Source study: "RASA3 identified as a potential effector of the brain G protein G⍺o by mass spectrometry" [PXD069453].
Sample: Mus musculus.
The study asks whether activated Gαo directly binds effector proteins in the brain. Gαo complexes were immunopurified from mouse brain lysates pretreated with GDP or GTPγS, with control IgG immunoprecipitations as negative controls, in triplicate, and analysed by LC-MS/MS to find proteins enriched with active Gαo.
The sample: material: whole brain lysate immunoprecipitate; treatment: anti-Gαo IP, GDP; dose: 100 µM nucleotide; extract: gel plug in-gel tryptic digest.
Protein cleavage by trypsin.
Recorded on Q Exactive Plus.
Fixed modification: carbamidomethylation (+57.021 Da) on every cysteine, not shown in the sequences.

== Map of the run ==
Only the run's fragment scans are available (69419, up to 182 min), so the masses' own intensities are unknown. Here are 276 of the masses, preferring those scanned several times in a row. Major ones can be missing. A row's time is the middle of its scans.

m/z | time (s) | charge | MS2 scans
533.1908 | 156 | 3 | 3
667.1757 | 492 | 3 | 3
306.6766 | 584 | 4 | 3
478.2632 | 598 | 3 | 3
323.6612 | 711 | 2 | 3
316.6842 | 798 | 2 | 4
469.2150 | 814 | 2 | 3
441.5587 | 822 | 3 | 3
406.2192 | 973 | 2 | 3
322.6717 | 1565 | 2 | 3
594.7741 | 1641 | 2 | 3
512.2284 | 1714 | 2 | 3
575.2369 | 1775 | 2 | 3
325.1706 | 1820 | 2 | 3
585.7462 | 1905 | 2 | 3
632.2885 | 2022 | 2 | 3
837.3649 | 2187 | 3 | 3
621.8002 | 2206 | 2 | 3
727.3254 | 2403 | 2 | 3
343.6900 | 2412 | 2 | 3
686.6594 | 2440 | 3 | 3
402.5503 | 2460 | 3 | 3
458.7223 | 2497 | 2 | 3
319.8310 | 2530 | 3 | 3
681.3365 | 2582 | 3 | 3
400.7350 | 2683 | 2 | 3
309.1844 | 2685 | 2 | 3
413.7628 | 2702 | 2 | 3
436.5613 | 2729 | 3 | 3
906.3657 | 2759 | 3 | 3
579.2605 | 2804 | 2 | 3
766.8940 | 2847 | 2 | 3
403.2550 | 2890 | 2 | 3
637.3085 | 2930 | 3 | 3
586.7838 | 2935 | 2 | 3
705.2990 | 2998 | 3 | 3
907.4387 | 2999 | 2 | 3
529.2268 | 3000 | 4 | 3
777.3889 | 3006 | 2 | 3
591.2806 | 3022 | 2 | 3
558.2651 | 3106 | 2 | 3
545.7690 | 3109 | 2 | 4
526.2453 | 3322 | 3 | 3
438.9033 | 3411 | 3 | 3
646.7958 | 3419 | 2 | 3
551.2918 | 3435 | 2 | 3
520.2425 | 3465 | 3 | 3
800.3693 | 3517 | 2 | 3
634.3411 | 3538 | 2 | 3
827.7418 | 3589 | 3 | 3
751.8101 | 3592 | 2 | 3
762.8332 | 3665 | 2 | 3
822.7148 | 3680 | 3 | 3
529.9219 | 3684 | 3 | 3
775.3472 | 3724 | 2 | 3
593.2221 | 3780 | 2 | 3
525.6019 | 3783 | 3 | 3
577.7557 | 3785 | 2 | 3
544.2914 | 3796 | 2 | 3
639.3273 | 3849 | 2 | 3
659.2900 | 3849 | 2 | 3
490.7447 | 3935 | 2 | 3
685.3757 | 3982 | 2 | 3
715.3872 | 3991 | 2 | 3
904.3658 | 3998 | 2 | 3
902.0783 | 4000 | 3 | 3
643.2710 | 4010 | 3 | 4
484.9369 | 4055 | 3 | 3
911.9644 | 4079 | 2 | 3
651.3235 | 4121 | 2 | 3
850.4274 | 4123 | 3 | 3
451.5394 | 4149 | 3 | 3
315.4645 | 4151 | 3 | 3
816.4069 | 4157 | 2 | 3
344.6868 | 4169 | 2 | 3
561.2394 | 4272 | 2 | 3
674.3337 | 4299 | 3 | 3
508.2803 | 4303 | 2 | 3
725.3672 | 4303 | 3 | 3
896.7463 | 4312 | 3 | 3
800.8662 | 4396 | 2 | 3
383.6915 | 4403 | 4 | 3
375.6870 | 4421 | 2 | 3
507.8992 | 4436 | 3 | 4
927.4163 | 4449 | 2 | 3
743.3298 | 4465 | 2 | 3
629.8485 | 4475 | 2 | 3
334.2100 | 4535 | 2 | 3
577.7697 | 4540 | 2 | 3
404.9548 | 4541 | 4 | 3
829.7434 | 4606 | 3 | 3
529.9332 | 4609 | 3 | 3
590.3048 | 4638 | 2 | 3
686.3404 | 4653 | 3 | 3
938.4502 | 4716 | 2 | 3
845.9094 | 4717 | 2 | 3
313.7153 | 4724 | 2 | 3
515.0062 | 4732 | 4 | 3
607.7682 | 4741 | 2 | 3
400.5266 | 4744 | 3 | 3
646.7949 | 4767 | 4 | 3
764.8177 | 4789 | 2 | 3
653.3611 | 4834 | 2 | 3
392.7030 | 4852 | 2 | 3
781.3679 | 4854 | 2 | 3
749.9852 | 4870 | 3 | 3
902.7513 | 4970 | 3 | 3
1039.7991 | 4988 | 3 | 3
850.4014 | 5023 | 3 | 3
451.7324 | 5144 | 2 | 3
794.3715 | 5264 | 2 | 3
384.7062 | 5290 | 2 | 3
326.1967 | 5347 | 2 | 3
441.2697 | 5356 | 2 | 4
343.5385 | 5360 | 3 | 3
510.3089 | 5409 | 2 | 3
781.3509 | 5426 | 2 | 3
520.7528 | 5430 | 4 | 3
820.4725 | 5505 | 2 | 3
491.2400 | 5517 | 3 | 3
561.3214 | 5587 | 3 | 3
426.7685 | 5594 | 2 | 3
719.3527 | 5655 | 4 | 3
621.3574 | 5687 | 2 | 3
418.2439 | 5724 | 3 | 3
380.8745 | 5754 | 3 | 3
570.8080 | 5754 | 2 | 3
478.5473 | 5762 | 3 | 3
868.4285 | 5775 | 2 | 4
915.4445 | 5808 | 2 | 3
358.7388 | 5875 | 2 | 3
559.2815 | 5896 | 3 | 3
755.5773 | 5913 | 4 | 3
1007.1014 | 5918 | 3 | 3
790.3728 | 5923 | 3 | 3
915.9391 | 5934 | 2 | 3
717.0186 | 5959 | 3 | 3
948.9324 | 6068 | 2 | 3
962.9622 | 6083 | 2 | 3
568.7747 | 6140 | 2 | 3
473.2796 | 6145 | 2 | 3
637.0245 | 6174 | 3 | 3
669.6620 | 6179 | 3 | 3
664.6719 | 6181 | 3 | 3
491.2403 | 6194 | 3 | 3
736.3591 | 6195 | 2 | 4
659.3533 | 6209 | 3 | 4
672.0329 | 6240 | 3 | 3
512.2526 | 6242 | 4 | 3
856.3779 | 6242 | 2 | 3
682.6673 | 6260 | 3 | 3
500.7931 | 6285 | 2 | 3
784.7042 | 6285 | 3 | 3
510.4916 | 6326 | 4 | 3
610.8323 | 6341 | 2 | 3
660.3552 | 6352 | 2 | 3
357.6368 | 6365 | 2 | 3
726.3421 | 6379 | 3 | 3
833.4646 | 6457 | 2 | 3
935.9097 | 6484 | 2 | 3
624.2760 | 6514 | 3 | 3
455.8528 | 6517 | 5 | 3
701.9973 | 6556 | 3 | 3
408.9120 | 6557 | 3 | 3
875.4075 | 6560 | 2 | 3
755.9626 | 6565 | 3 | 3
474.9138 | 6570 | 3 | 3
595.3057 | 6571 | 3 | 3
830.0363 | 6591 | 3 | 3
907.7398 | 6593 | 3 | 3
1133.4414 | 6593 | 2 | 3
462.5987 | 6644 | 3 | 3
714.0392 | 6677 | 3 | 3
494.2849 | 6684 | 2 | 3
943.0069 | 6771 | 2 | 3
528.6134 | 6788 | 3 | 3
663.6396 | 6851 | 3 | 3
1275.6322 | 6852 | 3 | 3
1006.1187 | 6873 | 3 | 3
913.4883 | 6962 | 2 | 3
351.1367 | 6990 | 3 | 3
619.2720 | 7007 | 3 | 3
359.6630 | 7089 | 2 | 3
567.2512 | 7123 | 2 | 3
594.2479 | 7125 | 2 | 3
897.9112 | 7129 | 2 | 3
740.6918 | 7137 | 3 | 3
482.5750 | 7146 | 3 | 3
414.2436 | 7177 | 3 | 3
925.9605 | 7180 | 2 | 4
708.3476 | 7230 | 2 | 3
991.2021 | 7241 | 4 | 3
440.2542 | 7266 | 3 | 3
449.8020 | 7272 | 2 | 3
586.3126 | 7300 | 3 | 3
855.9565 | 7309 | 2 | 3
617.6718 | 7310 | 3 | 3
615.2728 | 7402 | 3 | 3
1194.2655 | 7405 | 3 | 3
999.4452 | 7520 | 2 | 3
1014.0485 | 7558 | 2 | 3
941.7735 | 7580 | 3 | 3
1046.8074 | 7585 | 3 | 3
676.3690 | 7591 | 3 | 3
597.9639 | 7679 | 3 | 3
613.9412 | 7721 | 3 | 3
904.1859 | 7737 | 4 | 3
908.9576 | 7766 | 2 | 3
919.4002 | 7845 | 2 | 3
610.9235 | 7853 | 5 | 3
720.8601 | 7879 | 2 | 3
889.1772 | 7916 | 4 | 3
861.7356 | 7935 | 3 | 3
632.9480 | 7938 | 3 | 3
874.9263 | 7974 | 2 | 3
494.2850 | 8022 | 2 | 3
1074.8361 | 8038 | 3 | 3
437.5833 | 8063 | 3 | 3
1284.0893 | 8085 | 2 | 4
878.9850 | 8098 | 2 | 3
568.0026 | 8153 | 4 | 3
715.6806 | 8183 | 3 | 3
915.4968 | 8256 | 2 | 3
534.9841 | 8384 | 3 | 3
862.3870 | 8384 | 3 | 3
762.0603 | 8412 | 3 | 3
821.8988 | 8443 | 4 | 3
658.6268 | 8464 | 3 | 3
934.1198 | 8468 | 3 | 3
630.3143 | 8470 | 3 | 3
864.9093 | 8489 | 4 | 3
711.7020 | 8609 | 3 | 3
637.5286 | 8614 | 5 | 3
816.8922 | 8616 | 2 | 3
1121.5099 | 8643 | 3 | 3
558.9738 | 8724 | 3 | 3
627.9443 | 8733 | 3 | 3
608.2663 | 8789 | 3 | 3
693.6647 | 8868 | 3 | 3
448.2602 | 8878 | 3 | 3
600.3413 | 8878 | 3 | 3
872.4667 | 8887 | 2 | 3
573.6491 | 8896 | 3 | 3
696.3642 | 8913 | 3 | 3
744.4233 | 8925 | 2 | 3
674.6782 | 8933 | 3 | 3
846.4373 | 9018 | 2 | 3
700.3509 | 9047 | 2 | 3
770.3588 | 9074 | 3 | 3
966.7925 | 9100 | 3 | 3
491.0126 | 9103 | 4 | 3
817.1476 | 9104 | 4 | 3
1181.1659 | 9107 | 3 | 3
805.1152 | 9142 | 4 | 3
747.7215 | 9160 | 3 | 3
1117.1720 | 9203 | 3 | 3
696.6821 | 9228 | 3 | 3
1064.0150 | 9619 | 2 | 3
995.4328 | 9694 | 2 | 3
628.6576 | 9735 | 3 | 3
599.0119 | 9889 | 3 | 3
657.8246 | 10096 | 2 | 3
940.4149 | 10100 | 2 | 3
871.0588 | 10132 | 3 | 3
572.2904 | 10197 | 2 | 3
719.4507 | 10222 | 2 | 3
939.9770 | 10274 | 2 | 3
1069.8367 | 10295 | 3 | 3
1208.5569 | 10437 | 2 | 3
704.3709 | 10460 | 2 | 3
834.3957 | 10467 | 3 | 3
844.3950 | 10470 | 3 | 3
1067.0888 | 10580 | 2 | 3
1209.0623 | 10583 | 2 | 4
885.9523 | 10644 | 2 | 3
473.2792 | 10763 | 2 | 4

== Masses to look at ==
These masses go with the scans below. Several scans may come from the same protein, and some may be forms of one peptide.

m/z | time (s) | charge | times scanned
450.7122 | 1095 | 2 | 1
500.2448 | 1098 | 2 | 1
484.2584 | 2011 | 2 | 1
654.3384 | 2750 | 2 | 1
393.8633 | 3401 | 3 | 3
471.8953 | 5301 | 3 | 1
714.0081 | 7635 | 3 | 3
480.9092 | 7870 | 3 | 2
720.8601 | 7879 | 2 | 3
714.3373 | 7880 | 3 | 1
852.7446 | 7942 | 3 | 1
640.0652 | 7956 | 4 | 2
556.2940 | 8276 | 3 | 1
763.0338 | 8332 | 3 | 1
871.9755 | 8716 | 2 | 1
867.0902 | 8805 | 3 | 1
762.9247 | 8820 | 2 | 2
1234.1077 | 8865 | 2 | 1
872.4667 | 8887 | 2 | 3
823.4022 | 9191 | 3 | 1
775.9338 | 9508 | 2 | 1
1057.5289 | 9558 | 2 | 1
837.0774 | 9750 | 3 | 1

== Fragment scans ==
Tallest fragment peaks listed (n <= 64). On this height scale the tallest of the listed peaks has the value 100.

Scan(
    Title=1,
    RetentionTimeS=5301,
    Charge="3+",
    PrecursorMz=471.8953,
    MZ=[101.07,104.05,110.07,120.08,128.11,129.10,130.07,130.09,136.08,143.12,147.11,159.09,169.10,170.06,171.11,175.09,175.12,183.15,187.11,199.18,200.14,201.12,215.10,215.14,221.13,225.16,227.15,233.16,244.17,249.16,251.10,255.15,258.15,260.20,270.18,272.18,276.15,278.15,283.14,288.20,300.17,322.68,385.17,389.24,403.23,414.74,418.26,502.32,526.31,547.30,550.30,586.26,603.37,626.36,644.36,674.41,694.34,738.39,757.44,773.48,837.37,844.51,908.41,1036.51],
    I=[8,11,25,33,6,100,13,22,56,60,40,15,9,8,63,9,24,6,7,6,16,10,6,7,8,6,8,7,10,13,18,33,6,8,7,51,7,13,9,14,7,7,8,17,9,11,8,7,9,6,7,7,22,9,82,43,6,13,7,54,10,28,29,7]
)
Likeliest peptide: VDYKADEW(+15.99)LMK
Posterior probability: 65%
What each peak is:
ion	m/z
y1-H2O	129.10
immonium Y	136.08
y1	147.11
y7	908.41
y1-NH3	130.09
immonium W	159.09
y2	278.15
immonium M	104.05
y6	837.37
a2	187.11
y8	1036.51
b2	215.10

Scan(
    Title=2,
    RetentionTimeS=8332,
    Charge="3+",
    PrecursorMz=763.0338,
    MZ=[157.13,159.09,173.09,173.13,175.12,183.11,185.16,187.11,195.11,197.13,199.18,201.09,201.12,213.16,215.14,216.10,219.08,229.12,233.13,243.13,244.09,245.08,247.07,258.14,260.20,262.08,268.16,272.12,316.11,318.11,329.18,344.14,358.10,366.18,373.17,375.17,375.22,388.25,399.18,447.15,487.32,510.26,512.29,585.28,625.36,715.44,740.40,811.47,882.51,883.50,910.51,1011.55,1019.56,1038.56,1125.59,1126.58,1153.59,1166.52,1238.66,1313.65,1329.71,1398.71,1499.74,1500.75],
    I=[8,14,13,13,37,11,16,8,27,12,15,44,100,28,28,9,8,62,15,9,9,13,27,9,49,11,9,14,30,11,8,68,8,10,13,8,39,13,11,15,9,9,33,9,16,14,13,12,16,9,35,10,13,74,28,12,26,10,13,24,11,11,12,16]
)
Likeliest peptide: VEDMAELTCLNEASVLHN(+0.98)LK
Posterior probability: 98%
What each peak is:
ion	m/z
a2	201.12
b3	344.14
b2	229.12
y2	260.20
y3	375.22
y4	512.29
y10	1125.59
y13 13C	1500.75
y5	625.36
y8	882.51
int EDMA	447.15
y11	1238.66
y13	1499.74
y7	811.47
y12	1398.71
int DMA	318.11
int LHN(+0.98)	366.18
y9	1011.55
int ASV	258.14
int LTC	375.17

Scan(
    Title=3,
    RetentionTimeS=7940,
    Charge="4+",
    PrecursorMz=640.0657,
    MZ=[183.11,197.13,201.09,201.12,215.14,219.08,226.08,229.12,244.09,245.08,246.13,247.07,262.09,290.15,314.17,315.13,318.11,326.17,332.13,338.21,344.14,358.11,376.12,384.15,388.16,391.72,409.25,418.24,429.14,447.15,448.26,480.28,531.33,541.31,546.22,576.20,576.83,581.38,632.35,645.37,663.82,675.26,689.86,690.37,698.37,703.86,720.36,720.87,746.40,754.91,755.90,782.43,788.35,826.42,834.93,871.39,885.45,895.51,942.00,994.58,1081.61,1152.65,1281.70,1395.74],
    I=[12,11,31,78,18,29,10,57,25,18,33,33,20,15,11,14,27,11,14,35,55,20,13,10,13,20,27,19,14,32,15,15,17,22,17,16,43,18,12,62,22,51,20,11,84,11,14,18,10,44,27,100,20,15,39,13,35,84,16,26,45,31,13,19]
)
Relative to scan 2, the neutral mass is about 270.15 Da heavier. Shared peaks include scan 2's b2 and b3. Shifted by that mass: that scan's y3 to 645.37 (y5 here), y4 to 782.43 (y6 here), y5 to 895.51 (y7 here), y7 to 1081.61 (y9 here), y8 to 1152.65 (y10 here).
Likeliest peptide: VEDMAELTCLNEASVLHNLKDR
Posterior probability: 99%
What each peak is:
ion	m/z
y6	782.43
y7	895.51
y12++	698.37
a2	201.12
y5	645.37
b2	229.12
b3	344.14
b6	675.26
y9	1081.61
y13++	754.91
y10++	576.83
y14++	834.93
y15++	885.45
int DM	247.07
int EDMA	447.15
int AE	201.09
y10	1152.65
int DM-CO	219.08
int DMA	318.11
y8	994.58
int NE	244.09
y9++	541.31
y6++	391.72
y12-NH3++	689.86
b7	788.35
int TC	262.09
int EDM-H2O	358.11
y3	418.24
y12	1395.74
int ED	245.08
int LT	215.14
b5	546.22
y4	531.33
y16++	942.00
y7++	448.26
y2	290.15
int MAE	332.13
int NEA	315.13
int EDM	376.12
y11	1281.70
int CLN	388.16
b8-H2O	871.39
y11-H2O++	632.35
int LT-H2O	197.13
int AEL	314.17
y13-NH3++	746.40
int NE-H2O	226.08

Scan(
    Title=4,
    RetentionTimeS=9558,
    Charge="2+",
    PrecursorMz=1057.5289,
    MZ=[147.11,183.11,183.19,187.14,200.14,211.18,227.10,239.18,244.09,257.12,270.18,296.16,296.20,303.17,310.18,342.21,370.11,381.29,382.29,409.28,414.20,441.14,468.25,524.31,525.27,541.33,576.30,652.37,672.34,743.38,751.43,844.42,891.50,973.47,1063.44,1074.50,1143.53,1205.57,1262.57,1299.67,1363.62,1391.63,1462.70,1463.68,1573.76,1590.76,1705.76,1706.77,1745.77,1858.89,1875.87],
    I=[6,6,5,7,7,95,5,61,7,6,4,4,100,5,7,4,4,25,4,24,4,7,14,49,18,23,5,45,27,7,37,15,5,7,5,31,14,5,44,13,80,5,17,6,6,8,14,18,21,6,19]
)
Likeliest peptide: (+26.02)-IVGLDQVTGMTETAFGSAYK
Posterior probability: 90%
What each peak is:
ion	m/z
b3	296.20
a2	211.18
y13	1363.62
b2	239.18
b5	524.31
b6	652.37
y12	1262.57
b7	751.43
y10	1074.50
y6	672.34
a4	381.29
b4	409.28
y18	1875.87
y16 13C	1706.77
y5	525.27
y14	1462.70
y8	844.42
y4	468.25
y16	1705.76
y15	1590.76
y9	973.47
y2	310.18
y7	743.38
int DQ	244.09
y1	147.11
y11	1205.57
b9-H2O	891.50
int VGL	270.18
int GLDQ	414.20

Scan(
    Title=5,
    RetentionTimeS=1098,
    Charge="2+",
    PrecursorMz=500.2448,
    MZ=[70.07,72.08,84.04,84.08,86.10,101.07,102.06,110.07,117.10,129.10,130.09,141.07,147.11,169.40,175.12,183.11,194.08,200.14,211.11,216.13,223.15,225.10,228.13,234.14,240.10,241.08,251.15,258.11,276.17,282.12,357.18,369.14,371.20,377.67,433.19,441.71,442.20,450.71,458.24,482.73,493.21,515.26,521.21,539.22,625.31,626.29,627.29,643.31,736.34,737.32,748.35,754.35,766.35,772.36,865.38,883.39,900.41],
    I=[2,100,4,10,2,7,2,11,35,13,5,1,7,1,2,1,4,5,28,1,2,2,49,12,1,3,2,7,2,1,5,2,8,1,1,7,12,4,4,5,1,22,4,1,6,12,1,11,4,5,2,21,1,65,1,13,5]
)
Likeliest peptide: VQEQGSHSK
Posterior probability: 99%
What each peak is:
ion	m/z
immonium V	72.08
y7	772.36
b2	228.13
b2-NH3	211.11
y5	515.26
y7-H2O	754.35
y1-H2O	129.10
y8-NH3	883.39
y6-NH3	626.29
y8-NH3++	442.20
y2	234.14
y6	643.31
immonium H	110.07
immonium K-NH3	84.08
y3	371.20
y1	147.11
immonium Q	101.07
y8-H2O++	441.71
int QE	258.11
y6-H2O	625.31
b3	357.18
y8	900.41
a2	200.14
y1-NH3	130.09
immonium E-H2O	84.04
y8++	450.71
y4	458.24
int SH	225.10
immonium E	102.06
y2-H2O	216.13
int QE-H2O	240.10
b7	766.35
y7-H2O++	377.67
int GSH	282.12

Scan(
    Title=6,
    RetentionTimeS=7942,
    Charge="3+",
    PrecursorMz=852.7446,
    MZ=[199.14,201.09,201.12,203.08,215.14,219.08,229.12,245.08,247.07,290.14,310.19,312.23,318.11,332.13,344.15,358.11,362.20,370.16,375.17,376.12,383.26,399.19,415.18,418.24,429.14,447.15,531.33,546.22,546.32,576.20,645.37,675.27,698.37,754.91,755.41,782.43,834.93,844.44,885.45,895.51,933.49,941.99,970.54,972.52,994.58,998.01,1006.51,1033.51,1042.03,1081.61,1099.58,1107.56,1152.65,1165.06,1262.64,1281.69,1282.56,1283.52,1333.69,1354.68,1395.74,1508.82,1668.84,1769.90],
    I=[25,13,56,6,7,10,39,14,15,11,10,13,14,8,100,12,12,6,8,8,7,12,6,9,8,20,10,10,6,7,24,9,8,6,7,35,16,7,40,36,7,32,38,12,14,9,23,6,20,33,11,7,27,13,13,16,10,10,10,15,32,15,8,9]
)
Likeliest peptide: unassigned

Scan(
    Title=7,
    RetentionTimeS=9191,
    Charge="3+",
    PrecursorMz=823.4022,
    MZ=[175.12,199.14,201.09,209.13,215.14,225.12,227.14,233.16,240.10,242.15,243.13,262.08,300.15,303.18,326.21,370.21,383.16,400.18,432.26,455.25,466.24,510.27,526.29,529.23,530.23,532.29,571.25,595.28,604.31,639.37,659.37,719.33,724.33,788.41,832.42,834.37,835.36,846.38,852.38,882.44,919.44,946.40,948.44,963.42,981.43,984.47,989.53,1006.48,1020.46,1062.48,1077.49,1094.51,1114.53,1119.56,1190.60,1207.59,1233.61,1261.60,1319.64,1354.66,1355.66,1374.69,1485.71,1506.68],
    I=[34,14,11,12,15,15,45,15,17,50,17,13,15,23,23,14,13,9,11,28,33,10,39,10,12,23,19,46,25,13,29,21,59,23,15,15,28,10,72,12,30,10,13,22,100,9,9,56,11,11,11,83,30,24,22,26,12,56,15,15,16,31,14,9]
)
Likeliest peptide: LQQLFN(+0.98)HTMFILEQEEYQR
Posterior probability: 85%
Competing matches: LQQ(+0.98)LFNHTMFILEQEEYQR, 5%
The doubt is over which residue is modified.
What each peak is, taking the likeliest candidate:
ion	m/z
y7	981.43
y8	1094.51
y6	852.38
y5	724.33
b10	1261.60
b2	242.15
y4	595.28
y1	175.12
y3	466.24
b11	1374.69
b9	1114.53
y6-NH3	835.36
y9	1207.59
y9++	604.31
y2	303.18
y7-H2O	963.42
int LE	243.13
y10 13C	1355.66
b2-NH3	225.12
y10	1354.66
y6-H2O	834.37
int LE-CO	215.14
b3	370.21
y11	1485.71
a10	1233.61
b7	882.44
y8-NH3	1077.49

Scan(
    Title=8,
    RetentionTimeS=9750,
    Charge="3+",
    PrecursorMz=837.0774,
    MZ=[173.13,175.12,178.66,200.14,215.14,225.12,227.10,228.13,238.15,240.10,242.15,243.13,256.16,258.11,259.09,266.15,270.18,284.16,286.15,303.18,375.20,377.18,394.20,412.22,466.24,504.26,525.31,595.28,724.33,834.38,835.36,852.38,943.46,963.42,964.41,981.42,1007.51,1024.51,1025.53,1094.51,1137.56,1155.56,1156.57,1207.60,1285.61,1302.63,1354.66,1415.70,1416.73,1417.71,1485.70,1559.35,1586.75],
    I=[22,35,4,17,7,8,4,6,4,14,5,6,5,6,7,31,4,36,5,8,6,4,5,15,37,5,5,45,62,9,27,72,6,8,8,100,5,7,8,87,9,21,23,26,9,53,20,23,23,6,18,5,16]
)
Against scan 7, this peptide measures about 41.03 Da heavier. The peaks in common include that scan's y4, y5, y6, y7, y8, y9, y10 and y11. Shifted by that mass: that scan's b9 to 1155.56, b10 to 1302.63, b11 to 1415.70.
Likeliest peptide: (+42.01)-LQQLFNHTMFILEQEEYQR
Posterior probability: 75%
What each peak is:
ion	m/z
y7	981.42
y8	1094.51
y6	852.38
y5	724.33
b10	1302.63
y4	595.28
y3	466.24
b2	284.16
y1	175.12
b2-H2O	266.15
y6-NH3	835.36
y9	1207.60
b11	1415.70
b9 13C	1156.57
b9	1155.56
y10	1354.66
y11	1485.70
y12	1586.75
b3	412.22
int EQ-H2O	240.10
b9-H2O	1137.56
b10-NH3	1285.61
y6-H2O	834.38
y2	303.18
b8 13C	1025.53
int LE-H2O	225.12
y7-H2O	963.42
int EE	259.09
int LE-CO	215.14
b8	1024.51
int LE	243.13
int LFN	375.20
int EQ	258.11
b3-H2O	394.20
a2	256.16
b8-NH3++	504.26
int QL	242.15
y2-NH3	286.15

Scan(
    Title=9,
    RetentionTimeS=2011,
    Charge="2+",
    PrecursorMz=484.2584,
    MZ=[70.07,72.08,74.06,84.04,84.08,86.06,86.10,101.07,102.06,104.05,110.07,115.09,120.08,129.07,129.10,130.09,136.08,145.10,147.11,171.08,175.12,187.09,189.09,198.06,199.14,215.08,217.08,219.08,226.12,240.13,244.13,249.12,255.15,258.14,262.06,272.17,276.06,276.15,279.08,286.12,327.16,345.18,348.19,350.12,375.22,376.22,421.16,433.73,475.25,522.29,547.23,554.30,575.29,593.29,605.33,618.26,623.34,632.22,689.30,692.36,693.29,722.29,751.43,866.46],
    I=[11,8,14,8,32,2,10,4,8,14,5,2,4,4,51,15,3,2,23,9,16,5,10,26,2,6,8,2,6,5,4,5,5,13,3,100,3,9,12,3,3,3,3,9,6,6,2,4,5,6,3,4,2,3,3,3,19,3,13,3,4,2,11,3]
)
Likeliest peptide: TDKTFVEK
Posterior probability: 99%
What each peak is:
ion	m/z
y1-H2O	129.10
immonium K-NH3	84.08
y1	147.11
y5	623.34
y1-NH3	130.09
a1	74.06
y2-H2O	258.14
y6	751.43
a2	189.09
y2	276.15
immonium E-H2O	84.04
immonium E	102.06
b2	217.08
immonium V	72.08
y6++	376.22
y4	522.29
y3	375.22
precursor-H2O++	475.25
y7++	433.73
immonium F	120.08
y5-H2O	605.33
int TFV	348.19
b5	593.29
y7	866.46
b6	692.36
b3-H2O	327.16
b3	345.18
b5-H2O	575.29

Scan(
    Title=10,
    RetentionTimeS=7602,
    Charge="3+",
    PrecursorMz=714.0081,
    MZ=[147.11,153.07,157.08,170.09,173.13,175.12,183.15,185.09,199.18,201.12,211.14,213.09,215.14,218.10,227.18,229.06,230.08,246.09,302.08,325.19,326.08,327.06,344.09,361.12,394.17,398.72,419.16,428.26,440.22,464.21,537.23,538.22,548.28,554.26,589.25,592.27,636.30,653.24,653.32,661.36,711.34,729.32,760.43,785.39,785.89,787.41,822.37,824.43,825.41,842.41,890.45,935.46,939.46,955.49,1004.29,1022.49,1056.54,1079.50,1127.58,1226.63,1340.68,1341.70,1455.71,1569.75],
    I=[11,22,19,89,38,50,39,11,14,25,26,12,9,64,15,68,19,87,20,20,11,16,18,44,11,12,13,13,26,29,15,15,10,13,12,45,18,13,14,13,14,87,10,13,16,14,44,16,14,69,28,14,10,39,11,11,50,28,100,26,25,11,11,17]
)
Likeliest peptide: NMDPLNDNVATLLHQSSDR
Posterior probability: 99%
What each peak is:
ion	m/z
y10	1127.58
y6	729.32
b2	246.09
y7	842.41
b2-NH3	229.06
a2	218.10
y9	1056.54
y1	175.12
y5	592.27
b3	361.12
y8	955.49
int PL-CO	183.15
y4	464.21
y16++	890.45
int PL	211.14
y11	1226.63
int DPLN	440.22
y12	1340.68
int PLN	325.19
int ND	230.08
b3-NH3	344.09
y14	1569.75
y14++ 13C	785.89
int LL	227.18
int LL-CO	199.18
int PLNDNV	653.32
y14++	785.39
int PLNDN	554.26
int DP	213.09
int DP-CO	185.09
y13	1455.71
y17-NH3++	939.46
int TL	215.14

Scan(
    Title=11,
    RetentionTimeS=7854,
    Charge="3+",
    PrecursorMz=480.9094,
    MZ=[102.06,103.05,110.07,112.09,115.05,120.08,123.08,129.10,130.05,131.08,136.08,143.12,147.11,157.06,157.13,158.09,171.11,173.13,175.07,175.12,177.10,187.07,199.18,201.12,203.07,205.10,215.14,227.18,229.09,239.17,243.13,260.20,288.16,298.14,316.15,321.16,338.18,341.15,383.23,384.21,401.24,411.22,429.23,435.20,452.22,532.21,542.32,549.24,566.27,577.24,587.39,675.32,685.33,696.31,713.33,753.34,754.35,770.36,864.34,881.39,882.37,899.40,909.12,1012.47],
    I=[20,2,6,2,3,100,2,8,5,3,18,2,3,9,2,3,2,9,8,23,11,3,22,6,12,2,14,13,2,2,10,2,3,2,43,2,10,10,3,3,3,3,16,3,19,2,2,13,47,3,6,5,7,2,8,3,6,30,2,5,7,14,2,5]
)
Likeliest peptide: SDLLLEGFNNYR
Posterior probability: 99%
What each peak is:
ion	m/z
immonium F	120.08
y4	566.27
b3	316.15
y6	770.36
y1	175.12
int LL-CO	199.18
immonium E	102.06
y3	452.22
immonium Y	136.08
b4	429.23
y7	899.40
int LE-CO	215.14
int LL	227.18
y4-NH3	549.24
b2	203.07
int GF-CO	177.10
int LE	243.13
y2	338.18
a2	175.07
y5	713.33
y7-NH3	882.37
y7-H2O	881.39
y1-NH3	158.09
b4-H2O	411.22
int EG	187.07
a3	288.16
y3-NH3	435.20
a4	401.24
y2-NH3	321.16
immonium R-NH3	112.09
int NN	229.09
b5	542.32
int GF	205.10
b3-H2O	298.14
y5-NH3	696.31

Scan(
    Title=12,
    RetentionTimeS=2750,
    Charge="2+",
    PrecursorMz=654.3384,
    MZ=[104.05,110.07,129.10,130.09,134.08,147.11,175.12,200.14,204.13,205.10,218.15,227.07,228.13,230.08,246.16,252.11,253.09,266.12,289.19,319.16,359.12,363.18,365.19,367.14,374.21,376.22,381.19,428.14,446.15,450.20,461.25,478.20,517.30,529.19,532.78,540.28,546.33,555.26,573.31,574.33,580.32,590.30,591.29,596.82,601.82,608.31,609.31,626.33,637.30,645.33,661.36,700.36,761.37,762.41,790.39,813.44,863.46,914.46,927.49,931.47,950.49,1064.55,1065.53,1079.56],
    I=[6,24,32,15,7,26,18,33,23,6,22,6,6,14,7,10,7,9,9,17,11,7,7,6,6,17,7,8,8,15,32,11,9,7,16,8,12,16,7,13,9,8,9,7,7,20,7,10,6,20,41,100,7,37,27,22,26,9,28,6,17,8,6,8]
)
Likeliest peptide: KDHNIPGELER
Posterior probability: 99%
What each peak is:
ion	m/z
y6	700.36
y8	927.49
immonium H	110.07
y7	813.44
b5	608.31
precursor-H2O++	645.33
y1	175.12
y9++	532.78
b4-NH3	478.20
a5	580.32
b5-NH3	591.29
y9	1064.55
y10++	590.30
b3	381.19
int HNI	365.19
b3-H2O	363.18
int DHN	367.14

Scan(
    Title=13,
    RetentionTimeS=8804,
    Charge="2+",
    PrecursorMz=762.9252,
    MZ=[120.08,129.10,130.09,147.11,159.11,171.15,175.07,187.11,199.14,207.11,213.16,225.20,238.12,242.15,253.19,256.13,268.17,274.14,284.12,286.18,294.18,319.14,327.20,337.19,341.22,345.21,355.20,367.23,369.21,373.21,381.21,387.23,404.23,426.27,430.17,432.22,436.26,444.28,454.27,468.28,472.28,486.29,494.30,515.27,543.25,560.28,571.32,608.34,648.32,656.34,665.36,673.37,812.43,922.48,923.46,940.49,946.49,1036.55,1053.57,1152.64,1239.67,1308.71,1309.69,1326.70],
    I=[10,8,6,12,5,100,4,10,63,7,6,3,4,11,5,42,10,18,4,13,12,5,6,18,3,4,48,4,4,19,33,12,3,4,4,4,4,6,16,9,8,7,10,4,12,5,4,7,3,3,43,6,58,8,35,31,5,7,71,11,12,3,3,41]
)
Likeliest peptide: VVSSVLQFGNISFK
Posterior probability: 99%
What each peak is:
ion	m/z
a2	171.15
y9	1053.57
b2	199.14
y7	812.43
b4-H2O	355.20
y6	665.36
int VSS-H2O	256.13
y12	1326.70
y8-NH3	923.46
y3	381.21
y8	940.49
b4	373.21
int VSS	274.14
b5-H2O	454.27
b3	286.18
y2	294.18
y1	147.11
y11	1239.67
int SSVL	387.23
y10	1152.64
int LQ	242.15
b3-H2O	268.17
immonium F	120.08
int VS	187.11
y4	494.30
y8-H2O	922.48
y1-H2O	129.10
b5	472.28
y5	608.34
y9-NH3	1036.55
a5	444.28
y1-NH3	130.09
int VL	213.16
int FGN	319.14
int VS-CO	159.11
int FGNI	432.22
a4	345.21
int SS	175.07
int VLQ	341.22

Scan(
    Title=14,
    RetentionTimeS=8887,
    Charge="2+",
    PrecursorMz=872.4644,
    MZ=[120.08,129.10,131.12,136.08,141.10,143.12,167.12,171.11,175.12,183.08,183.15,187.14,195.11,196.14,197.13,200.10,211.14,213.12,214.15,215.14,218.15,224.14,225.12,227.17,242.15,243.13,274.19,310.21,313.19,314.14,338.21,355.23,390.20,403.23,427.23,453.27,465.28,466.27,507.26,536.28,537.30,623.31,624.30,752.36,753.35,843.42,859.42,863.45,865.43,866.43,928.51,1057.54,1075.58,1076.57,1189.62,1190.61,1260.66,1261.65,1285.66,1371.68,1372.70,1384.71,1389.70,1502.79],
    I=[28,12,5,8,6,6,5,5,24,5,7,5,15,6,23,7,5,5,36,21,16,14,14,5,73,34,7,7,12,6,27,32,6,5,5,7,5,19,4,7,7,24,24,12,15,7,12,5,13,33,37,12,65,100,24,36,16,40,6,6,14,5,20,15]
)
Likeliest peptide: QLLQAN(+0.98)PILESFGNAK
Posterior probability: 60%
Competing matches: QLLQANPILESFGN(+0.98)AK, 30%
The doubt is over which residue is modified.
What each peak is, taking the likeliest candidate:
ion	m/z
b2	242.15
y10	1075.58
y12	1261.65
y11	1190.61
a2	214.15
int LE	243.13
b3	355.23
immonium F	120.08
b3-NH3	338.21
y6	623.31
int LE-CO	215.14
y13	1389.70
b4-NH3	466.27
y2	218.15
y14	1502.79
y13-NH3	1372.70
b2-NH3	225.12
b2-H2O	224.14
y8	865.43
y7	752.36
int LQA	313.19
y1-H2O	129.10
int PI-CO	183.15
int QA	200.10
int PILE	453.27
b5-NH3	537.30
y5	536.28
y13-H2O	1371.68
b4-H2O	465.28
int LL	227.17
precursor-H2O++	863.45
int PI	211.14

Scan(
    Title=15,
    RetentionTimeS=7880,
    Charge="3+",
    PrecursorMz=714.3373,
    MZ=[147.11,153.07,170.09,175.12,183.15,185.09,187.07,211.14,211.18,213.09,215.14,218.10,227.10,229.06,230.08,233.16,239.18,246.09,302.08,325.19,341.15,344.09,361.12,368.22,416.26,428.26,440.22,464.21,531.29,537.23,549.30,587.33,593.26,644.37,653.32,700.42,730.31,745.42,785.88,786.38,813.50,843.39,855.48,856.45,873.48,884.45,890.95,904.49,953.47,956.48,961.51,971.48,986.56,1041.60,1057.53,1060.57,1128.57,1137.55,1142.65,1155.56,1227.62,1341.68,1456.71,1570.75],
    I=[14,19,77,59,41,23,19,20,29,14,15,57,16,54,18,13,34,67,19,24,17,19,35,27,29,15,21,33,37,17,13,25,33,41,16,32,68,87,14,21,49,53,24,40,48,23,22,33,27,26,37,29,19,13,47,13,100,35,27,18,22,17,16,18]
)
Compared with scan 10, the neutral mass is about 0.99 Da heavier. Shared peaks include scan 10's b2, b3, y1 and y4. Moved by the same mass: that scan's y5 to 593.26, y6 to 730.31, y7 to 843.39, y8 to 956.48, y9 to 1057.53.
Likeliest peptide: NMDPLNDNVATLLHQ(+0.98)SSDR
Posterior probability: 99%
What each peak is:
ion	m/z
y10	1128.57
y6	730.31
b2	246.09
y1	175.12
a2	218.10
b2-NH3	229.06
y7	843.39
y9	1057.53
b3	361.12
y5	593.26
y4	464.21
y8	956.48
int PLN	325.19
y11	1227.62
y16++	890.95
int DPLN	440.22
y14++ 13C	786.38
b3-NH3	344.09
y14	1570.75
y12	1341.68
int PLNDNV	653.32
y13	1456.71
y14++	785.88

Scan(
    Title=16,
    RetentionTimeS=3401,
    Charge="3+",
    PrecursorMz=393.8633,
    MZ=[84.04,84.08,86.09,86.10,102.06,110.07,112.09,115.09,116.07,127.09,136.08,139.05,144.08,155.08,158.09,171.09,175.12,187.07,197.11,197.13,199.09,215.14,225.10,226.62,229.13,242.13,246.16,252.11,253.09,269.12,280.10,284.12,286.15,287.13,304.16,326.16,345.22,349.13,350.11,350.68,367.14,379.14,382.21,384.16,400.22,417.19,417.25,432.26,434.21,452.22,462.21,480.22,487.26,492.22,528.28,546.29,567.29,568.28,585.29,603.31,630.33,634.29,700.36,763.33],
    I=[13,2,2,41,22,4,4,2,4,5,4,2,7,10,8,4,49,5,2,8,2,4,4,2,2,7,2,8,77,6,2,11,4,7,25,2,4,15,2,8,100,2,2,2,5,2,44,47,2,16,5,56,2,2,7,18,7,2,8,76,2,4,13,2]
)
Relative to scan 12, this peptide measures about 128.09 Da lighter. The peaks in common include scan 12's y1 and y6. Moved by the same mass: that scan's b3 to 253.09 (b2 here), b5 to 480.22 (b4 here).
Likeliest peptide: DHNIPGELER
Posterior probability: 99%
What each peak is:
ion	m/z
b3	367.14
b2	253.09
y5	603.31
b4	480.22
y1	175.12
y3	417.25
immonium L/I	86.10
y2	304.16
immonium E	102.06
y4	546.29
a4	452.22
b3-H2O	349.13
immonium E-H2O	84.04
y6	700.36
int PGE	284.12
int PG	155.08
y6++	350.68
y5-H2O	585.29
y1-NH3	158.09
int HN	252.11
y4-H2O	528.28
y2-NH3	287.13
int GE	187.07
y3-NH3	400.22
b4-H2O	462.21
int PG-CO	127.09
y2-H2O	286.15
immonium H	110.07
a2	225.10
b6	634.29
immonium R-NH3	112.09
b3-NH3	350.11
int NIPG	382.21
b7	763.33

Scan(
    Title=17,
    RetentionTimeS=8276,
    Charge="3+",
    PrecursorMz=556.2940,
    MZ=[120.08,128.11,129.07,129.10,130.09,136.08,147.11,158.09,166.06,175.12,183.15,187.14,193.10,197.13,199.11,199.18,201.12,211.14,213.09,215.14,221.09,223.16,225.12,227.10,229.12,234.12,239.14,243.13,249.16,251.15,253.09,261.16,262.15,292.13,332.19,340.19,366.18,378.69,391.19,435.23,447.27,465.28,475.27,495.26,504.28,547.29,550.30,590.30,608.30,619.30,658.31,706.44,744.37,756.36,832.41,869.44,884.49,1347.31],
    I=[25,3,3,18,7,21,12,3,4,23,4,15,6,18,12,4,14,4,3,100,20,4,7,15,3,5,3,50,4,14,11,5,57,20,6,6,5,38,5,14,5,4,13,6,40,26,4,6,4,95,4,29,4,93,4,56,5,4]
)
Likeliest peptide: KQELEGILHDLESR
Posterior probability: 90%
What each peak is:
ion	m/z
int EL-CO	215.14
y5	619.30
y6	756.36
y2	262.15
y7	869.44
int EL	243.13
y4	504.28
y6++	378.69
b2-H2O++	120.08
y1	175.12
int LH	251.15
y7++	435.23
int DL-CO	201.12
int HD	253.09
int EL-H2O	225.12
y3	391.19
int LHD	366.18
int LH-CO	223.16
precursor-H2O+++	550.30
int DL	229.12
y1-NH3	158.09

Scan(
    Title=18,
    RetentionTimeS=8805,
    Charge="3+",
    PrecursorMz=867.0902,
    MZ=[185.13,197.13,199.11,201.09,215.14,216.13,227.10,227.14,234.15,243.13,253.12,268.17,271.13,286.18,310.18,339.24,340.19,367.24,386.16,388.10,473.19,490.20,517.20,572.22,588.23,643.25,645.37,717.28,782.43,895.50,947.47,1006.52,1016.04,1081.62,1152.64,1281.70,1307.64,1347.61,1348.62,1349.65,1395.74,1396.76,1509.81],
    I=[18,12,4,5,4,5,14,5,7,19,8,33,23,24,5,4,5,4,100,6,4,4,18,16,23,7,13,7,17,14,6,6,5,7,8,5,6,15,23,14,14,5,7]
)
Relative to scan 3, this peptide measures about 42.02 Da heavier. The peaks in common include that scan's y5, y6, y7, y9, y10, y11 and y12. Shifted by that mass: that scan's b2 to 271.13, b3 to 386.16, b5 to 588.23, b6 to 717.28.
Likeliest peptide: (+42.01)-VEDMAELTCLNEASVLHNLKDR
Posterior probability: 90%
What each peak is:
ion	m/z
b3	386.16
b5	588.23
b2	271.13
a2	243.13
b4	517.20
y6	782.43
y7	895.50
y12	1395.74
y5	645.37
int LT-H2O	197.13
b2-H2O	253.12
y10	1152.64
b6	717.28
y9	1081.62
y17++	1006.52
int AE	201.09
y11	1281.70
int LT	215.14

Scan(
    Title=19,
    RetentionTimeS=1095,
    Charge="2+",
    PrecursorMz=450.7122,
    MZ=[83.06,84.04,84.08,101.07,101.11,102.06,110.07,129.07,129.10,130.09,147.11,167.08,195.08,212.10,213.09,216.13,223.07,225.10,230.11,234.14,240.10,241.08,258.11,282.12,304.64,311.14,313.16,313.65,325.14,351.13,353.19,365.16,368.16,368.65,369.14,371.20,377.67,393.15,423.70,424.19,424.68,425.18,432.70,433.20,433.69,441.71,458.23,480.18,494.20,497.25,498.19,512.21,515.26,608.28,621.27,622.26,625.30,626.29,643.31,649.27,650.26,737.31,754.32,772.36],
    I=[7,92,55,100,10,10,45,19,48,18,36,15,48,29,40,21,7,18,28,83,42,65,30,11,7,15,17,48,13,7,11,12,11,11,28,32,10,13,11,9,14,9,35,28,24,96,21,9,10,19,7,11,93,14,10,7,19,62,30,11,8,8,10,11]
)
Compared with scan 5, the neutral mass is about 99.07 Da lighter. Shared peaks include that scan's y1, y2, y3, y4, y5, y6 and y7. Moved by the same mass: that scan's b3 to 258.11 (b2 here).
Likeliest peptide: QEQGSHSK
Posterior probability: 99%
What each peak is:
ion	m/z
a1	101.07
precursor-H2O++	441.71
y5	515.26
immonium E-H2O	84.04
y2	234.14
b2-NH3	241.08
y6-NH3	626.29
immonium K-NH3	84.08
y6-NH3++	313.65
y1-H2O	129.10
immonium H	110.07
b2-H2O	240.10
y1	147.11
y3	371.20
y6	643.31
b2	258.11
b3-NH3	369.14
a2	230.11
y2-H2O	216.13
y4	458.23
y6-H2O	625.30
y1-NH3	130.09
int SH	225.10
y6-H2O++	313.16
b6-H2O++	325.14
b6-H2O	649.27
b5-H2O	512.21
b7-H2O++	368.65
y3-H2O	353.19
b3-H2O	368.16
int GSH	282.12
y7	772.36
immonium K	101.11
immonium E	102.06
b4-H2O	425.18

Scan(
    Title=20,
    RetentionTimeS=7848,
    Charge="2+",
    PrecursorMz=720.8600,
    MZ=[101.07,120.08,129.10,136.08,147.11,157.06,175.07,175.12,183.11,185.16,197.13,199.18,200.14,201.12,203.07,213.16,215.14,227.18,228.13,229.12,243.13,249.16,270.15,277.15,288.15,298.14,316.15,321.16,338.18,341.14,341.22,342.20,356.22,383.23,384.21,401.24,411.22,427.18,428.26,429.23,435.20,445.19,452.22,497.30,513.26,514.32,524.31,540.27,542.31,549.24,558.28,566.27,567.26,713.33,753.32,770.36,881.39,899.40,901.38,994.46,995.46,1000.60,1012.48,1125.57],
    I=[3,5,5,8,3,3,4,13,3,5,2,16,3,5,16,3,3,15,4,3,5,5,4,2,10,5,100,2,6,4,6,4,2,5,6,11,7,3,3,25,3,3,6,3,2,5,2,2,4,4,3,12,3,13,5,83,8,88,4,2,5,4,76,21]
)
The same neutral mass as scan 11, at another charge and at about the same time. The peaks in common include scan 11's b5, y1, y2, y3, y4, y5, y6 and y7.
Likeliest peptide: SDLLLEGFNNYR
Posterior probability: 99%
What each peak is:
ion	m/z
b3	316.15
y7	899.40
y6	770.36
y8	1012.48
b4	429.23
y9	1125.57
b2	203.07
int LL-CO	199.18
int LL	227.18
y1	175.12
y5	713.33
y4	566.27
a4	401.24
a3	288.15
immonium Y	136.08
y7-H2O	881.39
b4-H2O	411.22
y3	452.22
y2	338.18
immonium F	120.08
a5	514.32
b3-H2O	298.14
y8-NH3	995.46
int DL-CO	201.12
int LE	243.13
y6-NH3	753.32
b5	542.31
y4-NH3	549.24
a2	175.07
int DLL	342.20
int LE-CO	215.14
int DL	229.12
y3-NH3	435.20
b5-H2O	524.31
int LLE	356.22
y2-NH3	321.16
y8-H2O	994.46

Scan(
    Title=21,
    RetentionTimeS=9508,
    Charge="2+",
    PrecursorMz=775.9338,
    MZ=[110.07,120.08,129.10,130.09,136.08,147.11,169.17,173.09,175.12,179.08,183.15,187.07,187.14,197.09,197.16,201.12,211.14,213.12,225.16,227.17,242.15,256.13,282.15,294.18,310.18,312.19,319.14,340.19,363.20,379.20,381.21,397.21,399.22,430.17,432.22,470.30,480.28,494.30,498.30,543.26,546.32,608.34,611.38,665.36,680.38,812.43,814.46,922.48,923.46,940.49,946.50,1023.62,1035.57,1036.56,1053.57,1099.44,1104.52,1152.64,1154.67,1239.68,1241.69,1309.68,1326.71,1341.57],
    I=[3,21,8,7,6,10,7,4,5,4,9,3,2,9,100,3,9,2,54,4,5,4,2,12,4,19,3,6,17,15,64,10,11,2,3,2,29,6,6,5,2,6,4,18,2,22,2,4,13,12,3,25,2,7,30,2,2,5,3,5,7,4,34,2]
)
Compared with scan 13, the neutral mass is about 26.02 Da heavier. The peaks in common include that scan's y5, y6, y7, y8, y9, y10, y11 and y12. Shifted by that mass: scan 13's b2 to 225.16, b3 to 312.19, b4 to 399.22, b5 to 498.30.
Likeliest peptide: (+26.02)-VVSSVLQFGNISFK
Posterior probability: 85%
What each peak is:
ion	m/z
a2	197.16
y3	381.21
b2	225.16
y12	1326.71
y9	1053.57
b5-H2O	480.28
y7	812.43
immonium F	120.08
b3	312.19
y6	665.36
y3-H2O	363.20
y8-NH3	923.46
y2	294.18
y8	940.49
b4	399.22
y1	147.11
y1-H2O	129.10
y1-NH3	130.09
b5	498.30
y4	494.30
y5	608.34
y11	1239.68
y10	1152.64
int LQ	242.15
y8-H2O	922.48
y12-NH3	1309.68
b6	611.38
int IS	201.12
int FGN	319.14
int FGNI	432.22
y9-H2O	1035.57
a5	470.30

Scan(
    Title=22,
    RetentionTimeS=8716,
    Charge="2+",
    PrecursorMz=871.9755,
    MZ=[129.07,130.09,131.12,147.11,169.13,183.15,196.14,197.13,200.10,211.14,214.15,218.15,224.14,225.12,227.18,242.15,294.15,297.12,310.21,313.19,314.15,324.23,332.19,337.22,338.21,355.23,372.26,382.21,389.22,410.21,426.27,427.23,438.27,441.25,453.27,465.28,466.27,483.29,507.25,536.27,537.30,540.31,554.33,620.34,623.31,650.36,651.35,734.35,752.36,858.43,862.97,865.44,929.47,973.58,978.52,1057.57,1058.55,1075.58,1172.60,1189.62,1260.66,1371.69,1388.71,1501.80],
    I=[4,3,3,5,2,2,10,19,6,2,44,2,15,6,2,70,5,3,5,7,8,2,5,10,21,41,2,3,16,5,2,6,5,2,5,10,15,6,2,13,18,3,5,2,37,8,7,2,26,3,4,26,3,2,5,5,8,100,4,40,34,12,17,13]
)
Likeliest peptide: QLLQANPILESFGNAK
Posterior probability: 99%
What each peak is:
ion	m/z
y10	1075.58
b2	242.15
a2	214.15
b3	355.23
y11	1189.62
y6	623.31
y12	1260.66
y8	865.44
y7	752.36
b3-NH3	338.21
b5-NH3	537.30
y13	1388.71
y4	389.22
b2-H2O	224.14
b4-NH3	466.27
y14	1501.80
y13-NH3	1371.69
b3-H2O	337.22
b4-H2O	465.28
int QAN	314.15
b6-H2O	650.36
y10-NH3	1058.55
b6-NH3	651.35
int LQA	313.19
int QA	200.10
b2-NH3	225.12
b4	483.29
int LQAN	427.23
int PILE	453.27
y10-H2O	1057.57
b5	554.33
int NPIL	438.27
y9	978.52
y1	147.11
y3	332.19
y11-NH3	1172.60
precursor-H2O++	862.97
int PILES	540.31
y1-NH3	130.09
y2	218.15
int PI-CO	183.15
y7-H2O	734.35
int LL	227.18
int PIL	324.23
b9-H2O	973.58
int LLQA	426.27
int PI	211.14

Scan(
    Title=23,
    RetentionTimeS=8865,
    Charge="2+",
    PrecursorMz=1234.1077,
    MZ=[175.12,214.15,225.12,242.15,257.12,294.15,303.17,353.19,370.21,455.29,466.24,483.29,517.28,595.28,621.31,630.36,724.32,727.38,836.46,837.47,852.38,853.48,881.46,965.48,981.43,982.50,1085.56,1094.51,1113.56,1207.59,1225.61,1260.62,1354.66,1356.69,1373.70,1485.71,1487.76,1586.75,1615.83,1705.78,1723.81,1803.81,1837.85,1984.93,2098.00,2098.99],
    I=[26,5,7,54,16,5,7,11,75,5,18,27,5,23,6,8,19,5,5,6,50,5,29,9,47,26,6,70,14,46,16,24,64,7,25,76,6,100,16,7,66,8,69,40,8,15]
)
Compared with scan 7, this peptide measures about 0.98 Da lighter. Recurring here: that scan's y4, y5, y6, y7, y8, y9, y10 and y11. Moved by the same mass: that scan's b7 to 881.46, b9 to 1113.56, b10 to 1260.62, b11 to 1373.70.
Likeliest peptide: LQQLFNHTMFILEQEEYQR
Posterior probability: 99%
What each peak is:
ion	m/z
y12	1586.75
y11	1485.71
b3	370.21
y8	1094.51
y14	1837.85
y13	1723.81
y10	1354.66
b2	242.15
y6	852.38
y7	981.43
y9	1207.59
y15	1984.93
b7	881.46
b4	483.29
b8	982.50
y1	175.12
b11	1373.70
b10	1260.62
y4	595.28
y5	724.32
y3	466.24
int QQ	257.12
b13	1615.83
y16 13C	2098.99
b9	1113.56
b3-NH3	353.19
b8-NH3	965.48
y16	2098.00
b5	630.36
y2	303.17
y13-H2O	1705.78
b2-NH3	225.12
b6-NH3	727.38
a4	455.29
int QQLF	517.28
a2	214.15

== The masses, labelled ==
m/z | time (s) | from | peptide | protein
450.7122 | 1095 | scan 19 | QEQGSHSK | Myh10
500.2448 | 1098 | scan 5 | VQEQGSHSK | Myh10
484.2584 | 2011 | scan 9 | TDKTFVEK | Myh10
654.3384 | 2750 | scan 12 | KDHNIPGELER | Myh10
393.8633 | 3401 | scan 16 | DHNIPGELER | Myh10
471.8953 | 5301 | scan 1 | VDYKADEW(+15.99)LMK (uncertain) | Myh10 (or a close relative), if the peptide is right
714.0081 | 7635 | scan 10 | NMDPLNDNVATLLHQSSDR | Myh10
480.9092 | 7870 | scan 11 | SDLLLEGFNNYR | Myh10
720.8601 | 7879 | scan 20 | SDLLLEGFNNYR | Myh10
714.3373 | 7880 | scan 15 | NMDPLNDNVATLLHQ(+0.98)SSDR | Myh10
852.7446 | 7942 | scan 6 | unknown | -
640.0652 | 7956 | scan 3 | VEDMAELTCLNEASVLHNLKDR | Myh10
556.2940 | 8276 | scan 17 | KQELEGILHDLESR | a variant or close relative of Myh10
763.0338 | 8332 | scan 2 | VEDMAELTCLNEASVLHN(+0.98)LK | Myh10 (or a close relative)
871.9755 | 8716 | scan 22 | QLLQANPILESFGNAK | Myh10
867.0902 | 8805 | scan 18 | (+42.01)-VEDMAELTCLNEASVLHNLKDR | Myh10
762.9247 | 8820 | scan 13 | VVSSVLQFGNISFK | Myh10
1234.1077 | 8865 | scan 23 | LQQLFNHTMFILEQEEYQR | Myh10 (or a close relative)
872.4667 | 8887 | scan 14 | QLLQAN(+0.98)PILESFGNAK (site uncertain) | Myh10
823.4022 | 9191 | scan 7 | LQQLFN(+0.98)HTMFILEQEEYQR (site uncertain) | Myh10 (or a close relative)
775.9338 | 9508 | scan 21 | (+26.02)-VVSSVLQFGNISFK | Myh10
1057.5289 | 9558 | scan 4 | (+26.02)-IVGLDQVTGMTETAFGSAYK | Myh10
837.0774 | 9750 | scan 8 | (+42.01)-LQQLFNHTMFILEQEEYQR (uncertain) | Myh10 (or a close relative), if the peptide is right

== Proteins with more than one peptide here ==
- Scans 2, 3, 4, 5, 7, 9, 10, 11, 12, 13, 14, 15, 16, 17, 18, 19, 20, 21, 22 and 23: 14 peptides of Myosin-10 (Myh10, Q61879) or of its close relatives. Scans 1 and 8 may belong here too.